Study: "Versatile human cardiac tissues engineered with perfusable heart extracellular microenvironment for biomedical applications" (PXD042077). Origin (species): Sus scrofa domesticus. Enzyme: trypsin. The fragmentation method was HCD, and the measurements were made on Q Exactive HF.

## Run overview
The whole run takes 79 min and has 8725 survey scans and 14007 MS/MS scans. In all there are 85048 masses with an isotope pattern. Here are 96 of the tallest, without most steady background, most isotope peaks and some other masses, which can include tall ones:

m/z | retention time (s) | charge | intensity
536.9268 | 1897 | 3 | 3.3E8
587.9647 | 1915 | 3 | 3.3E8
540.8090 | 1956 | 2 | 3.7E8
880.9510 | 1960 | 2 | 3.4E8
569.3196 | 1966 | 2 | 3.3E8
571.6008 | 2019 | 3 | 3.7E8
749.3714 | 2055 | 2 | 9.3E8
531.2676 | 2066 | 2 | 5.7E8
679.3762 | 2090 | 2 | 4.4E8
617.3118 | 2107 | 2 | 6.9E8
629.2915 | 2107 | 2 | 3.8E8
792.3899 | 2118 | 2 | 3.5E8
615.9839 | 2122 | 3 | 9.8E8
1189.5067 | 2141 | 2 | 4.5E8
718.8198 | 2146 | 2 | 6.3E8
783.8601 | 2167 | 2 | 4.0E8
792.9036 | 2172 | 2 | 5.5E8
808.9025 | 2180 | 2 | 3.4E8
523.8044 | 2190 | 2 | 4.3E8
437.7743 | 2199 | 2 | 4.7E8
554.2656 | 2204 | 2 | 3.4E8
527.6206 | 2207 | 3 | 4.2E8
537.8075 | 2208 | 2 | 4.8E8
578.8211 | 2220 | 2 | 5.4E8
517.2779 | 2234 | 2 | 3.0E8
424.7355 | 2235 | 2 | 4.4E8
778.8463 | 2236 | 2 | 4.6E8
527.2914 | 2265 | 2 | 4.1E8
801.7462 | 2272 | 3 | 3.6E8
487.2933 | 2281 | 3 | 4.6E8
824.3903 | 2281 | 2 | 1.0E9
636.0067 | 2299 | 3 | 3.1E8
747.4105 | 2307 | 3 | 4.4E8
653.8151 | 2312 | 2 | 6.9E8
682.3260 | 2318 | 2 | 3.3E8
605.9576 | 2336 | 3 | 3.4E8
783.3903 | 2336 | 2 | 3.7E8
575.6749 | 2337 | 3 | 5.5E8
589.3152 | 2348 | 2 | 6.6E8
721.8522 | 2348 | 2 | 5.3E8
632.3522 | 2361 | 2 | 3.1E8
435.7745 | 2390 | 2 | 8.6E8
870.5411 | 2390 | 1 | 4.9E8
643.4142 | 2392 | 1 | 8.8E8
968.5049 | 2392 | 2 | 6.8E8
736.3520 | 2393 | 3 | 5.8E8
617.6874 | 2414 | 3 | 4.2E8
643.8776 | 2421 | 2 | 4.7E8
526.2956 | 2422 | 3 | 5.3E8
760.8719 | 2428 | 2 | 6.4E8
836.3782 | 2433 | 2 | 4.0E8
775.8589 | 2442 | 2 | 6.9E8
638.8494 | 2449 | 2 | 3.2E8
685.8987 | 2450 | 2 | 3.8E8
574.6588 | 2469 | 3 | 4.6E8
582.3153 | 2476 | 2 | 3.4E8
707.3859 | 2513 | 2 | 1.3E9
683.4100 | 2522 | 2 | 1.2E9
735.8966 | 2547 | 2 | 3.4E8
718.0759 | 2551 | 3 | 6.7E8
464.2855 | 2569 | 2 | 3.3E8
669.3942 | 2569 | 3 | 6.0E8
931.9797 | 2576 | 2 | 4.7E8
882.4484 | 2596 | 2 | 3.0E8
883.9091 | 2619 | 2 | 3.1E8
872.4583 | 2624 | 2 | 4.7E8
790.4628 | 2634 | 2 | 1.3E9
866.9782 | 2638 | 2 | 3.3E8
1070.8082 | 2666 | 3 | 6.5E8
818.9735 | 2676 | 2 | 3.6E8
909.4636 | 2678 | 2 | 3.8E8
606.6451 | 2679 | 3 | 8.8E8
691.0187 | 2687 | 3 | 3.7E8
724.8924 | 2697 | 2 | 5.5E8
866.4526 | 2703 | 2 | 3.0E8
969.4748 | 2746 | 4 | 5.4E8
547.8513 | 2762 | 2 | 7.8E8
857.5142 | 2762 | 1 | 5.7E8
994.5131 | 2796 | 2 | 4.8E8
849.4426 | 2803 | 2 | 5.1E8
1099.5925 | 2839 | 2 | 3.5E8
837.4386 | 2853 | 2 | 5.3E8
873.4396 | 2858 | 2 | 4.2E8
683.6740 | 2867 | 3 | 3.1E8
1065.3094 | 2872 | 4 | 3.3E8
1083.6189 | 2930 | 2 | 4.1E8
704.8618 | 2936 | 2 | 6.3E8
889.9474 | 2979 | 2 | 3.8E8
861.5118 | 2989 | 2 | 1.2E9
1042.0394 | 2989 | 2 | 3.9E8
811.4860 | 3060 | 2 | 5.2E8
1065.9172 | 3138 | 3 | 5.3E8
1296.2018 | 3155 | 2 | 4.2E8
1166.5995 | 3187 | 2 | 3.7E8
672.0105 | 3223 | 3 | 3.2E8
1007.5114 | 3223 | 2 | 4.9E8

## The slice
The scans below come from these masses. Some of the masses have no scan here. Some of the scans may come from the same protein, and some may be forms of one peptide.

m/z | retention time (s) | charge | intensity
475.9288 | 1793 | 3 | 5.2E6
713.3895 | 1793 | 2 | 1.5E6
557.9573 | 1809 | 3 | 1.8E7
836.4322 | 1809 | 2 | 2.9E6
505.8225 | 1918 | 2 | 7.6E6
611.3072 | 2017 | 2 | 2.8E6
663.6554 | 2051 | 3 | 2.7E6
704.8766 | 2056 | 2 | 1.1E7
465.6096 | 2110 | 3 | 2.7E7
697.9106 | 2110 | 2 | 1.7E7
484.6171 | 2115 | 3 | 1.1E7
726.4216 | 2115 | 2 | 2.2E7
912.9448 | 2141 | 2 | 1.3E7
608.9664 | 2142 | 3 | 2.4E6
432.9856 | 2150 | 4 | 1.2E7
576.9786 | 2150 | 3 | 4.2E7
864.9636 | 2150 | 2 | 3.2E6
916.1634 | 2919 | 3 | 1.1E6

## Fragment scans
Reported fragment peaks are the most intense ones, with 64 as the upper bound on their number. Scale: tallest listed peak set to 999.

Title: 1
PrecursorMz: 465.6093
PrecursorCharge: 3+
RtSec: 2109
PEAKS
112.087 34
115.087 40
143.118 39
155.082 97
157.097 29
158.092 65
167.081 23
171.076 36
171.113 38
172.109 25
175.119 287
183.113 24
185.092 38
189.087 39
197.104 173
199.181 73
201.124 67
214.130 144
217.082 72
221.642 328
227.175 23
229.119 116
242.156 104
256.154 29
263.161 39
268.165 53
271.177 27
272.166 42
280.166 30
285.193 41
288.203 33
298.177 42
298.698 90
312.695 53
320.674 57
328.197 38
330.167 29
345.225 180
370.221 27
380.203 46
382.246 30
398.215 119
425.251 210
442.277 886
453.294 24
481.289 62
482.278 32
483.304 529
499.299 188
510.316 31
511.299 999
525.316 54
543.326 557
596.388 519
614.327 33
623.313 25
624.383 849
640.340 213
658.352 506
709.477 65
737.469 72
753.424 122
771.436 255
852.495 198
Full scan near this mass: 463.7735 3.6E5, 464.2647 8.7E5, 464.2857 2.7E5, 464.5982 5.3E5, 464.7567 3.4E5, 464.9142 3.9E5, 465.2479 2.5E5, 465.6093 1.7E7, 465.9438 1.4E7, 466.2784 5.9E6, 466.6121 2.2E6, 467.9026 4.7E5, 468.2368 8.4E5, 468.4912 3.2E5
Identified fragments: y1 (175.12), y2 (288.20), y3 (345.23), y4 (442.28), y4++ (221.64), y5 (543.33), y5++ (272.17), y6 (658.35), y7 (771.44), b2 (214.13), b4 (398.22), b5 (511.30), b5++ (256.15), b6 (624.38), b6++ (312.70), b7 (737.47), b8 (852.50), y1-NH3 (158.09), y2-NH3 (271.18), y3-NH3 (328.20), y4-NH3 (425.25), y5-H2O (525.32), y5-H2O++ (263.16), y6-H2O (640.34), y6-H2O++ (320.67), y7-H2O (753.42), b2-NH3 (197.10), b4-H2O (380.20), a4 (370.22), a5 (483.30), a6 (596.39), a7 (709.48), internal GL-CO (143.12), internal PG (155.08), internal PS-CO (157.10), internal PS-H2O (167.08), internal GL (171.11), internal SL-H2O (183.11), internal PS (185.09), internal DT-CO (189.09), internal LI-CO (199.18), internal SL (201.12), internal DT (217.08), internal LI (227.18), internal LD (229.12), internal PGL (268.17), internal PSL-H2O (280.17), internal PSL (298.18), internal LDT (330.17), R-NH3 immonium (112.09)
Proposed sequence: GRPSLILDTPGLR (confident)
Source protein: Nebulette isoform 1 (A0A480EV78)

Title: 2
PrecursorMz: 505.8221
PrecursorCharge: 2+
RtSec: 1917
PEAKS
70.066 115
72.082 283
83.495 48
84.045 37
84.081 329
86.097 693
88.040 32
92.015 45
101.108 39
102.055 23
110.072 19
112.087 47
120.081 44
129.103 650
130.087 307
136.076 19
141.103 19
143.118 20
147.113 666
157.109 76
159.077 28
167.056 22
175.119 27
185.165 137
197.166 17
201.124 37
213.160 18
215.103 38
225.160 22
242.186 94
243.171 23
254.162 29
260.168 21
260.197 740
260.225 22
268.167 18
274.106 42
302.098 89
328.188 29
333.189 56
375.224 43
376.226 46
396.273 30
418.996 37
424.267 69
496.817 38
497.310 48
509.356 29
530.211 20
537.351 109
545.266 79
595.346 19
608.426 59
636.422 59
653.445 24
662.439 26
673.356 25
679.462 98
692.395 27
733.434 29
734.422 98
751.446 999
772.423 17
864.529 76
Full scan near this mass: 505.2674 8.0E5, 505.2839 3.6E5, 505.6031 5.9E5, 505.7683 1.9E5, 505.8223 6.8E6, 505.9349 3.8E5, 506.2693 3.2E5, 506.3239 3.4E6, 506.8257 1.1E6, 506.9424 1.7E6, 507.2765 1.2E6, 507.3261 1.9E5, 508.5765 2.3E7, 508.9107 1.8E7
Identified fragments: y1 (147.11), y2 (260.20), y3 (375.22), b2 (254.16), b4 (424.27), b5 (537.35), b6 (636.42), b7 (751.45), b7++ (376.23), b8 (864.53), y1-H2O (129.10), y1-NH3 (130.09), y2-H2O (242.19), y2-NH3 (243.17), b7-H2O (733.43), b7-NH3 (734.42), a4 (396.27), a5 (509.36), a6 (608.43), prec-H2O++ (496.82), prec-NH3++ (497.31), internal IV-CO (185.17), internal IV (213.16), internal VD (215.10), internal PGI (268.17), internal IVD (328.19), internal PGIIVD (595.35), P immonium (70.07), V immonium (72.08), K-NH3 immonium (84.08), L/I immonium (86.10), D immonium (88.04), K immonium (101.11), R-NH3 immonium (112.09)
Proposed sequence: RPGIIVDLK (confident)
Source protein: Nebulette isoform 1 (A0A480EV78)

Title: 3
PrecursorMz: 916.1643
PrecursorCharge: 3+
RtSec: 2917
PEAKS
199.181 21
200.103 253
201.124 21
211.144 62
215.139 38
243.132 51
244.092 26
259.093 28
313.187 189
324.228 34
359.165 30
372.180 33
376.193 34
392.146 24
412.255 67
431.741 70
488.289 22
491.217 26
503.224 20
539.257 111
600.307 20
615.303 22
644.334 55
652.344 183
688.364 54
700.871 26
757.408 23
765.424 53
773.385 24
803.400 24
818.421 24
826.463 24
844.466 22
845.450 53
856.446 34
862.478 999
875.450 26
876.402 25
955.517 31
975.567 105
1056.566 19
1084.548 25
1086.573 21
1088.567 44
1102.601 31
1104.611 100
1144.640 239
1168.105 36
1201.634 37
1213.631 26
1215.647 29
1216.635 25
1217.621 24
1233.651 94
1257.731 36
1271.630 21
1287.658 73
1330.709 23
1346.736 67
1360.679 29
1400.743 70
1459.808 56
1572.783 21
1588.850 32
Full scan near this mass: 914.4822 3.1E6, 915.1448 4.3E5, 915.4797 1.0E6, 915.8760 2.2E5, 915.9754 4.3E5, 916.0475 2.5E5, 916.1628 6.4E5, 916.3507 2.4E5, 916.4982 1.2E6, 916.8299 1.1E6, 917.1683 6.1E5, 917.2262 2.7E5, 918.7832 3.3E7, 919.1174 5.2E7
Identified fragments: y3 (376.19), y4 (539.26), y5 (652.34), y6 (765.42), y7 (862.48), y7++ (431.74), y8 (975.57), y8++ (488.29), y9 (1104.61), y10 (1233.65), y11 (1346.74), y12 (1459.81), y13 (1588.85), y19++ (1168.11), b2 (200.10), b3 (313.19), b4 (412.26), b6 (688.36), b7 (803.40), b11 (1287.66), b11++ (644.33), b12 (1400.74), b12++ (700.87), b13++ (757.41), y3-NH3 (359.17), y7-H2O (844.47), y7-NH3 (845.45), y9-H2O (1086.57), y10-H2O (1215.65), y10-NH3 (1216.64), internal LP (211.14), internal EL-CO (215.14), internal EL (243.13), internal EE (259.09), internal LPI (324.23), internal FED (392.15), internal VFED (491.22)
Proposed sequence: AQIVFEDLNKELLEELPILYNSR (confident)
Source protein: Bridging integrator 2 (A0A480VUE0)

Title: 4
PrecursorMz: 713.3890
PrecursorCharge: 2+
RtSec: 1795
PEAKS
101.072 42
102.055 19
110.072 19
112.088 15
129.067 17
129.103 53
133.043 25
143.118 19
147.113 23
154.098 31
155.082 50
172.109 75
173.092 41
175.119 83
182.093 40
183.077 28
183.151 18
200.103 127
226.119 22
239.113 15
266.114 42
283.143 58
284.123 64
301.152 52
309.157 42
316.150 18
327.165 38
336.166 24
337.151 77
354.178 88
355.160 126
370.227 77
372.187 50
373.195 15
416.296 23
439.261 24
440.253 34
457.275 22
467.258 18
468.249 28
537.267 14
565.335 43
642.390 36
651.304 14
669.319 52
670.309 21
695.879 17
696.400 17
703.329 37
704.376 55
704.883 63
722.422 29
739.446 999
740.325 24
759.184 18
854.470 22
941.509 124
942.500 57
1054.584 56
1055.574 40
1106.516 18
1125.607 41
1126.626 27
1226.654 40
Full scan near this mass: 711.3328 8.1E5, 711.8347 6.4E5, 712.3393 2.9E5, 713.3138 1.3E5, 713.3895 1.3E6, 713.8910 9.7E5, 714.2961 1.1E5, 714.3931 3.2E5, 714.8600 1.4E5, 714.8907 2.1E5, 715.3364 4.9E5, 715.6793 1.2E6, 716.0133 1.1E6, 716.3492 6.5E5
Identified fragments: y1 (175.12), y3 (416.30), y5 (642.39), y6 (739.45), y6++ (370.23), y7 (854.47), y8 (941.51), y9 (1054.58), y10 (1125.61), y11 (1226.65), b2 (200.10), b3 (301.15), b4 (372.19), y6-NH3 (722.42), b2-H2O (182.09), b2-NH3 (183.08), b3-H2O (283.14), b3-NH3 (284.12), b4-H2O (354.18), b4-NH3 (355.16), b5-H2O (467.26), b5-NH3 (468.25), b7-H2O (669.32), b7-NH3 (670.31), b11-NH3 (1106.52), a1 (101.07), a2 (172.11), prec-H2O++ (704.38), prec-NH3++ (704.88), internal AT-H2O (155.08), internal AT (173.09), internal ISD (316.15), internal PPELK (565.34), E immonium (102.06), R-NH3 immonium (112.09)
Proposed sequence: QATAISDPPELKR (confident)
Source protein: Nebulette isoform 1 (A0A480EV78)

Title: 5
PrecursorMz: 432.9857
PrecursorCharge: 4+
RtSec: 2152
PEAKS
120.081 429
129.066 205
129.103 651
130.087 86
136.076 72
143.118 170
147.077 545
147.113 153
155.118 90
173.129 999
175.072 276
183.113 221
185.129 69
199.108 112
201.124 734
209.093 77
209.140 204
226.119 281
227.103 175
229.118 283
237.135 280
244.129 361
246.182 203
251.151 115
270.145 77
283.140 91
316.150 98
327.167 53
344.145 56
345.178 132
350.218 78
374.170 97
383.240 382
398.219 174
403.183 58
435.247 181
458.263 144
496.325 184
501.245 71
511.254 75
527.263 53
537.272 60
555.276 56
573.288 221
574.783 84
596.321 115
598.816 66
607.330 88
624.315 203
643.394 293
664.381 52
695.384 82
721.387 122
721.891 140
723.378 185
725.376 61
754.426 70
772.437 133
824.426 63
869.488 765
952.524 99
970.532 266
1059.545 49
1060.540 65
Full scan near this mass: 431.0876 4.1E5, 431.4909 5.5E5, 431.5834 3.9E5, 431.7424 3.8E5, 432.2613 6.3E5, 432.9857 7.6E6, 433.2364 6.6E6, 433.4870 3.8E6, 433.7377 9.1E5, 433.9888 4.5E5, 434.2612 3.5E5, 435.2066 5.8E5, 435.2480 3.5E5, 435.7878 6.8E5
Identified fragments: y1 (147.11), y2 (246.18), y3 (383.24), y4 (496.33), y5 (643.39), y6 (772.44), y7 (869.49), y7++ (435.25), y8 (970.53), y10++ (607.33), y12++ (721.39), b2 (175.07), b4 (403.18), y1-H2O (129.10), y1-NH3 (130.09), y6-H2O (754.43), y8-H2O (952.52), y10-NH3++ (598.82), b3-H2O (270.15), a2 (147.08), internal SLD (316.15), internal DKT-H2O (327.17), internal DLD (344.15), internal DKT (345.18), internal LHV (350.22), internal PEF (374.17), internal FLH (398.22), internal LDKT (458.26), internal EFLH (527.26), internal PEFLH (624.32), internal PEFLHV (723.38), F immonium (120.08), y12++ isotope (721.89)
Proposed sequence: SSLDLDKTPEFLHVK (confident)
Source protein: Nebulette isoform 1 (A0A480EV78)

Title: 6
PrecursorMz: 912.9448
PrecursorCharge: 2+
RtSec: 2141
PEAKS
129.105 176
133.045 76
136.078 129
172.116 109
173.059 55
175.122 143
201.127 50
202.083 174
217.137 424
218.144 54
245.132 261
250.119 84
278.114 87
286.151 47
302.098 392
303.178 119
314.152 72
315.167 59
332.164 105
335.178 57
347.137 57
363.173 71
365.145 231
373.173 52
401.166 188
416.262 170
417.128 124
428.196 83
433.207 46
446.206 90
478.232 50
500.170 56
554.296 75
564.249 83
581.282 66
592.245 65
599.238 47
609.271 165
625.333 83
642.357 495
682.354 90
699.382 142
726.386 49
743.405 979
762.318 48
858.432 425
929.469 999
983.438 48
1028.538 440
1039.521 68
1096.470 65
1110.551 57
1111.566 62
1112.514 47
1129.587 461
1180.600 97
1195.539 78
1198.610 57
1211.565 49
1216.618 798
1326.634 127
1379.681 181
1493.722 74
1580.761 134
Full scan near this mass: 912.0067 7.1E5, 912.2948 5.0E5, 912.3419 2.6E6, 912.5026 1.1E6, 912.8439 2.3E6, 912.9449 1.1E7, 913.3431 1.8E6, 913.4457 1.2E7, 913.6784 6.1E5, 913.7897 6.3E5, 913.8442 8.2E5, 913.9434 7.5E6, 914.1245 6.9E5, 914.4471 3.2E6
Identified fragments: y1 (175.12), y2 (303.18), y3 (416.26), y5 (642.36), y6 (743.41), y7 (858.43), y8 (929.47), y9 (1028.54), y10 (1129.59), y11 (1216.62), y12 (1379.68), y13 (1493.72), y14 (1580.76), b2 (245.13), b3 (332.16), b4 (446.21), b5 (609.27), y2-NH3 (286.15), y5-NH3 (625.33), y10-H2O (1111.57), y11-H2O (1198.61), b3-H2O (314.15), b4-H2O (428.20), b5-NH3 (592.25), a2 (217.14), internal SN (202.08), internal NY-CO (250.12), internal NY (278.11), internal LSN (315.17), internal SNY-H2O (347.14), internal SNY (365.15), internal LSNY (478.23), Y immonium (136.08)
Proposed sequence: MLSNYSTVADTPEIQR (confident)
Source protein: Nebulette isoform 1 (A0A480EV78)

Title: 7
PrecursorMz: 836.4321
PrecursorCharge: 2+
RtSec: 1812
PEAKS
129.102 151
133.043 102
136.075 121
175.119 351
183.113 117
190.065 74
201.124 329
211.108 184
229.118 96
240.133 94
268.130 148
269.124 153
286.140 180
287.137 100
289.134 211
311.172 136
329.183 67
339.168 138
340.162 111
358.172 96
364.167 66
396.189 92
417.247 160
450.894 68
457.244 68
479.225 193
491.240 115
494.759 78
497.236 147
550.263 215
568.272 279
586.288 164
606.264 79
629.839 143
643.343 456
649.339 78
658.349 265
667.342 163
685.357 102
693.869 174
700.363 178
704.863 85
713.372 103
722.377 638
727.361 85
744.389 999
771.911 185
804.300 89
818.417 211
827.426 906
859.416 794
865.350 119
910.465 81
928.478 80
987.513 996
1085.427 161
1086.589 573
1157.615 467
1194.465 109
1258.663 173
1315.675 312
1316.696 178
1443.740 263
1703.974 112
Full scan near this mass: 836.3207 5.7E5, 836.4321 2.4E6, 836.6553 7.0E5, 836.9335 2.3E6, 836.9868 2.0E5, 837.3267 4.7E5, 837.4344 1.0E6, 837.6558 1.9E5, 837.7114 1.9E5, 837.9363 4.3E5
Identified fragments: y1 (175.12), y3 (417.25), y5 (643.34), y6 (744.39), y7 (859.42), y8 (987.51), y9 (1086.59), y10 (1157.62), y11 (1258.66), y11++ (629.84), y12 (1315.68), y12++ (658.35), y13++ (693.87), y14 (1443.74), y14++ (722.38), y15++ (771.91), b2 (229.12), b3 (286.14), b7 (586.29), b8 (685.36), b10 (928.48), y2-NH3 (287.14), y6-NH3 (727.36), y12-H2O++ (649.34), y14-H2O++ (713.37), b2-H2O (211.11), b3-H2O (268.13), b4-H2O (339.17), b5-H2O (396.19), b6-H2O (497.24), b7-H2O (568.27), b8-H2O (667.34), b10-H2O (910.47), a2 (201.12), prec-H2O++ (827.43), internal GTAV (329.18)
Proposed sequence: EVGAGTAVKDTPEIER (confident)
Source protein: Nebulette isoform 1 (A0A480EV78)
Likely interfering peptide: GRC(cam)EDGEC(cam)IC(cam)NAGYSGDDC(cam)GVR [z=3] - y4 (491.24), y5 (606.26), b7 (804.30), y8 (865.35), y10 (1085.43)

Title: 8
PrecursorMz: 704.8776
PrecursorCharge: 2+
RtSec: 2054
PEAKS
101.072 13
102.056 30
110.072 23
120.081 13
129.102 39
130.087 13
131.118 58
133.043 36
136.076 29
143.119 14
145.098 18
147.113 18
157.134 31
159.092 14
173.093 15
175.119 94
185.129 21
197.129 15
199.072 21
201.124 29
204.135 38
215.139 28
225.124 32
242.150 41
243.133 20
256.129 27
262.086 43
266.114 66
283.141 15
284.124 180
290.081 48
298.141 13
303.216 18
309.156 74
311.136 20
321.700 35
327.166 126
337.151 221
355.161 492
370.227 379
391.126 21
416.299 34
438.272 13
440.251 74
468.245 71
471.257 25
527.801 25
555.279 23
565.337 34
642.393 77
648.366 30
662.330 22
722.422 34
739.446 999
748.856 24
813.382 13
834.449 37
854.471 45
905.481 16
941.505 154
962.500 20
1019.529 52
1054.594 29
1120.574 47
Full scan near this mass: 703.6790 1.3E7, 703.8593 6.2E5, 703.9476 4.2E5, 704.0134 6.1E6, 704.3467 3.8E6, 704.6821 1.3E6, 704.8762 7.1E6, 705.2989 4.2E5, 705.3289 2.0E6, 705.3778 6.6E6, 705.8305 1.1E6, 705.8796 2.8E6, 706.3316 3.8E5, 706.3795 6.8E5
Compared with scan 4, the neutral mass is about 17.02 Da lighter. The peaks in common include scan 4's y1, y3, y5, y6, y6++, y7, y8 and y9. Moved by the same mass: that scan's b3 to 284.12, b4 to 355.16.
Identified fragments: y1 (175.12), y2 (303.22), y3 (416.30), y5 (642.39), y6 (739.45), y6++ (370.23), y7 (854.47), y8 (941.51), y8++ (471.26), y9 (1054.59), y9++ (527.80), b3 (284.12), b4 (355.16), b5 (468.25), b6 (555.28), y6-NH3 (722.42), b3-H2O (266.11), b4-H2O (337.15), a3 (256.13), a4 (327.17), a5 (440.25), internal AT-CO (145.10), internal AI-CO (157.13), internal AT (173.09), internal AI (185.13), internal IS (201.12), internal EL-CO (215.14), internal EL-H2O (225.12), internal EL (243.13), internal PPELK (565.34), Q immonium (101.07), E immonium (102.06)
Proposed sequence: (pyro)-QATAISDPPELKR (confident)
Source protein: Nebulette isoform 1 (A0A480EV78)

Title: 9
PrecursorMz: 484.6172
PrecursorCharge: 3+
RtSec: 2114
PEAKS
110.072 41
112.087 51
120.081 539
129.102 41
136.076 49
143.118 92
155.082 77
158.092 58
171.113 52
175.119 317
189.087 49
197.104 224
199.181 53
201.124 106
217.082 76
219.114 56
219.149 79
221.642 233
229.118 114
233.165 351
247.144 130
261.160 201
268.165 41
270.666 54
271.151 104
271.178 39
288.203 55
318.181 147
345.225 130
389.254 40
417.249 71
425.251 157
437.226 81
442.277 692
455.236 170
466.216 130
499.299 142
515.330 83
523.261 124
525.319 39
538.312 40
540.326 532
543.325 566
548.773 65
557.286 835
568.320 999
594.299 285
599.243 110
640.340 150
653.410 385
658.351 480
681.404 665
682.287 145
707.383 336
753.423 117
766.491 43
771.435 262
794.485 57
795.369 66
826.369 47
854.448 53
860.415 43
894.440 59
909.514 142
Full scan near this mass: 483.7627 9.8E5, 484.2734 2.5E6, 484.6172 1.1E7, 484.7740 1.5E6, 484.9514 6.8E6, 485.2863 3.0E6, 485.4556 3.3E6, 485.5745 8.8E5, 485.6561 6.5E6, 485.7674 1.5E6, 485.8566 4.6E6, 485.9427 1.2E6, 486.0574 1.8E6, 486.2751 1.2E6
Against scan 1, this peptide measures about 57.02 Da heavier. The peaks in common include scan 1's y1, y2, y3, y4, y4++, y5, y6 and y7. Moved by the same mass: that scan's b2 to 271.15, b4 to 455.24, b5 to 568.32, b6 to 681.40, b7 to 794.49.
Identified fragments: y1 (175.12), y2 (288.20), y3 (345.23), y4 (442.28), y4++ (221.64), y5 (543.33), y6 (658.35), y7 (771.44), b2 (271.15), b4 (455.24), b5 (568.32), b6 (681.40), b7 (794.49), b8 (909.51), y1-NH3 (158.09), y2-NH3 (271.18), y4-NH3 (425.25), y5-H2O (525.32), y6-H2O (640.34), y7-H2O (753.42), b4-H2O (437.23), b4-H2O++ (219.11), a5 (540.33), a6 (653.41), a7 (766.49), internal GL-CO (143.12), internal PG (155.08), internal GL (171.11), internal DT-CO (189.09), internal SL (201.12), internal DT (217.08), internal LD (229.12), internal PGL (268.17), R-NH3 immonium (112.09)
Proposed sequence: (cam)-GRPSLILDTPGLR (leaning)
Source protein: Nebulette isoform 1 (A0A480EV78), if the peptide is right

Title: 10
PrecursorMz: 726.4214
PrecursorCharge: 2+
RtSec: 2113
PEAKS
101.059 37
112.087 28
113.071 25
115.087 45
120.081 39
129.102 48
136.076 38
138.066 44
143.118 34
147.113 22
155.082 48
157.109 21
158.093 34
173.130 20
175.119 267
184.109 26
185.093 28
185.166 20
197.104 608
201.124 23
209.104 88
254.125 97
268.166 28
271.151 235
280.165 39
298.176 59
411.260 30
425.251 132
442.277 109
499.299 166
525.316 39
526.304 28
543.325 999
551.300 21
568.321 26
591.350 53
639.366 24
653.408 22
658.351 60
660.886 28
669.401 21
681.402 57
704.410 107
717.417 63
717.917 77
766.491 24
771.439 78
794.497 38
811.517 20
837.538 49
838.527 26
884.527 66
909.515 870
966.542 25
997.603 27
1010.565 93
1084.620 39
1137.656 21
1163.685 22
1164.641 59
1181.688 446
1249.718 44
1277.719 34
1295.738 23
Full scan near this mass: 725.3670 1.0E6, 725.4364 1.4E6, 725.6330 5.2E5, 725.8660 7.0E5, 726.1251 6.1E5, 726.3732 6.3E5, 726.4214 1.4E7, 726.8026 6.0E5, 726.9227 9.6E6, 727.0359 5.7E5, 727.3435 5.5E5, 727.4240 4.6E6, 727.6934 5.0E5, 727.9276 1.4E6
Relative to scan 1, this peptide measures about 57.02 Da heavier. Shared peaks include scan 1's y1, y4, y5, y6 and y7. Moved by the same mass: that scan's b2 to 271.15, b5 to 568.32, b6 to 681.40, b7 to 794.50, b8 to 909.52.
Identified fragments: y1 (175.12), y4 (442.28), y5 (543.33), y6 (658.35), y7 (771.44), y8 (884.53), y9 (997.60), y9++ (499.30), y11 (1181.69), y11++ (591.35), y12++ (669.40), b2 (271.15), b5 (568.32), b6 (681.40), b7 (794.50), b8 (909.52), b9 (1010.57), b11 (1164.64), b12 (1277.72), b12++ (639.37), y1-H2O (157.11), y1-NH3 (158.09), y4-NH3 (425.25), y5-H2O (525.32), y5-NH3 (526.30), y11-H2O (1163.69), y12-NH3++ (660.89), b2-NH3 (254.13), b5-NH3 (551.30), a6 (653.41), a7 (766.49), prec-H2O++ (717.42), prec-NH3++ (717.92), internal PG (155.08), internal SL-CO (173.13), internal PS (185.09), internal SL (201.12), internal PGL (268.17), internal PSL-H2O (280.17), internal PSL (298.18), internal PSLI (411.26), R-NH3 immonium (112.09)
Proposed sequence: (cam)-GRPSLILDTPGLR (leaning)
Source protein: Nebulette isoform 1 (A0A480EV78), if the peptide is right

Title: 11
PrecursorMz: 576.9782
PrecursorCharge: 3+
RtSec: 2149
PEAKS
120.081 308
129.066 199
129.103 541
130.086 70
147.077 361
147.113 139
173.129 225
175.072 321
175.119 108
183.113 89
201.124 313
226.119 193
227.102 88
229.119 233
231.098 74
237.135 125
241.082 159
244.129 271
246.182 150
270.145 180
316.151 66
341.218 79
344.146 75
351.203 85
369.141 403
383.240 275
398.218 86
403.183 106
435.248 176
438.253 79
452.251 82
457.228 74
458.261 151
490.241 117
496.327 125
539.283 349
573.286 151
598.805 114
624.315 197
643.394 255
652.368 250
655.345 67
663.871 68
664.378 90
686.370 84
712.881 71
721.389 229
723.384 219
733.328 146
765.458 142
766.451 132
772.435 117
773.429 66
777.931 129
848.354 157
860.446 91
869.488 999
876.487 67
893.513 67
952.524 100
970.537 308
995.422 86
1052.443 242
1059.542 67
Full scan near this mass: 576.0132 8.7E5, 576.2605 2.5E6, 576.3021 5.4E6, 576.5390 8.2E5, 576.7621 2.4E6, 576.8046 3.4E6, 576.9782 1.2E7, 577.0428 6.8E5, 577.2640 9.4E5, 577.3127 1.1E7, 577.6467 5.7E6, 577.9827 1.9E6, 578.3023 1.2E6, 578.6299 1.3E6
The same neutral mass as scan 5, at another charge and at about the same time. The peaks in common include scan 5's y3, y4, y5, y6, y7, y7++, y8 and y12++.
Identified fragments: y1 (147.11), y2 (246.18), y3 (383.24), y4 (496.33), y5 (643.39), y6 (772.44), y7 (869.49), y7++ (435.25), y8 (970.54), y11++ (663.87), y12++ (721.39), y13++ (777.93), b2 (175.07), b4 (403.18), y1-H2O (129.10), y1-NH3 (130.09), y8-H2O (952.52), y12-NH3++ (712.88), b3-H2O (270.15), a2 (147.08), internal SL-CO (173.13), internal SL-H2O (183.11), internal SL (201.12), internal PE (227.10), internal LD (229.12), internal HV (237.14), internal DK (244.13), internal SLD (316.15), internal DLD (344.15), internal FLH (398.22), internal LDLD (457.23), internal LDKT (458.26), internal PEFLH (624.32), internal PEFLHV (723.38), F immonium (120.08), y11++ isotope (664.38)
Proposed sequence: SSLDLDKTPEFLHVK (confident)
Source protein: Nebulette isoform 1 (A0A480EV78)

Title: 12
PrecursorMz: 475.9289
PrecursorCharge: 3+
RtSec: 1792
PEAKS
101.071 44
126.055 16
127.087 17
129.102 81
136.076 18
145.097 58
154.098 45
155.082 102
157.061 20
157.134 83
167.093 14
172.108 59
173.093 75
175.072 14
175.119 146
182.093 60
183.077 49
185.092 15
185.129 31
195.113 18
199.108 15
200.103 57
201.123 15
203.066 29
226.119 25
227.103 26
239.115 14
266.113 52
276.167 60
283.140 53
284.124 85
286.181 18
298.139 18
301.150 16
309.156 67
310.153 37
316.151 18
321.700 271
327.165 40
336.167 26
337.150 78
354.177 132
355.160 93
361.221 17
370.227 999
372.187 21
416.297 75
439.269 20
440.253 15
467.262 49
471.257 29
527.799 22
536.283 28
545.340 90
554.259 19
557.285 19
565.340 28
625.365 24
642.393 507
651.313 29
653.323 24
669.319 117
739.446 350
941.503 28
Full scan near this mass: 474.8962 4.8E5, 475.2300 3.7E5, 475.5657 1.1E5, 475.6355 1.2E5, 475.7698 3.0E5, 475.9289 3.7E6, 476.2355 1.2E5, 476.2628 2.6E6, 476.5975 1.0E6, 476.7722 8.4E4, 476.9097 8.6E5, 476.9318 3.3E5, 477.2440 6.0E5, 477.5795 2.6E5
Same neutral mass as scan 4, in a different charge state and at about the same time. Shared peaks include that scan's b3, b4, y1, y3, y5, y6, y6++ and y8.
Identified fragments: y1 (175.12), y3 (416.30), y4 (545.34), y5 (642.39), y5++ (321.70), y6 (739.45), y6++ (370.23), y8 (941.50), y8++ (471.26), y9++ (527.80), b2 (200.10), b3 (301.15), b4 (372.19), y5-NH3 (625.37), y6-H2O++ (361.22), b2-H2O (182.09), b2-NH3 (183.08), b3-H2O (283.14), b3-NH3 (284.12), b4-H2O (354.18), b4-NH3 (355.16), b5-H2O (467.26), b7-H2O (669.32), a1 (101.07), a2 (172.11), internal AT-CO (145.10), internal AT-H2O (155.08), internal AI-CO (157.13), internal AT (173.09), internal SD-CO (175.07), internal AI (185.13), internal PP (195.11), internal PE-CO (199.11), internal IS (201.12), internal SD (203.07), internal PE (227.10), internal ISD-H2O (298.14), internal ISD (316.15)
Proposed sequence: QATAISDPPELKR (confident)
Source protein: Nebulette isoform 1 (A0A480EV78)

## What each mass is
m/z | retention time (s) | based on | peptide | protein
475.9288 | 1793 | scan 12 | QATAISDPPELKR | Nebulette isoform 1 (A0A480EV78)
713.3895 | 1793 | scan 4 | QATAISDPPELKR | Nebulette isoform 1 (A0A480EV78)
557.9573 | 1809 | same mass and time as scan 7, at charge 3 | EVGAGTAVKDTPEIER | Nebulette isoform 1 (A0A480EV78)
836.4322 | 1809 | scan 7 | EVGAGTAVKDTPEIER | Nebulette isoform 1 (A0A480EV78)
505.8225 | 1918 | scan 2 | RPGIIVDLK | Nebulette isoform 1 (A0A480EV78)
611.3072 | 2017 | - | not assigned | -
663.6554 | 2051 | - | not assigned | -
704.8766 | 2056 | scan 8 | (pyro)-QATAISDPPELKR | Nebulette isoform 1 (A0A480EV78)
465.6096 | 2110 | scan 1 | GRPSLILDTPGLR | Nebulette isoform 1 (A0A480EV78)
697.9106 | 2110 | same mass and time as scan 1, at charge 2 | GRPSLILDTPGLR | Nebulette isoform 1 (A0A480EV78)
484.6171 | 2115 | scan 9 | (cam)-GRPSLILDTPGLR (uncertain) | Nebulette isoform 1 (A0A480EV78), if the peptide is right
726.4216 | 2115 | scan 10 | (cam)-GRPSLILDTPGLR (uncertain) | Nebulette isoform 1 (A0A480EV78), if the peptide is right
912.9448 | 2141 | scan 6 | MLSNYSTVADTPEIQR | Nebulette isoform 1 (A0A480EV78)
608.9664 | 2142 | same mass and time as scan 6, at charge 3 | MLSNYSTVADTPEIQR | Nebulette isoform 1 (A0A480EV78)
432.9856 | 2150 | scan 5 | SSLDLDKTPEFLHVK | Nebulette isoform 1 (A0A480EV78)
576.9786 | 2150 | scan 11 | SSLDLDKTPEFLHVK | Nebulette isoform 1 (A0A480EV78)
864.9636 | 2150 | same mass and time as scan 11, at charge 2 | SSLDLDKTPEFLHVK | Nebulette isoform 1 (A0A480EV78)
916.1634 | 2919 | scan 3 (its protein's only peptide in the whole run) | AQIVFEDLNKELLEELPILYNSR | Bridging integrator 2 (A0A480VUE0) (rests on one peptide)

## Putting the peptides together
- Scans 1, 2, 4, 5, 6, 7, 8, 11 and 12: 6 peptides of Nebulette isoform 1 (A0A480EV78). These scans cover residues 386-400, 566-581, 597-612, 693-705, 758-770 and 833-841 of its 1013 residues. Scans 9 and 10 may belong here too.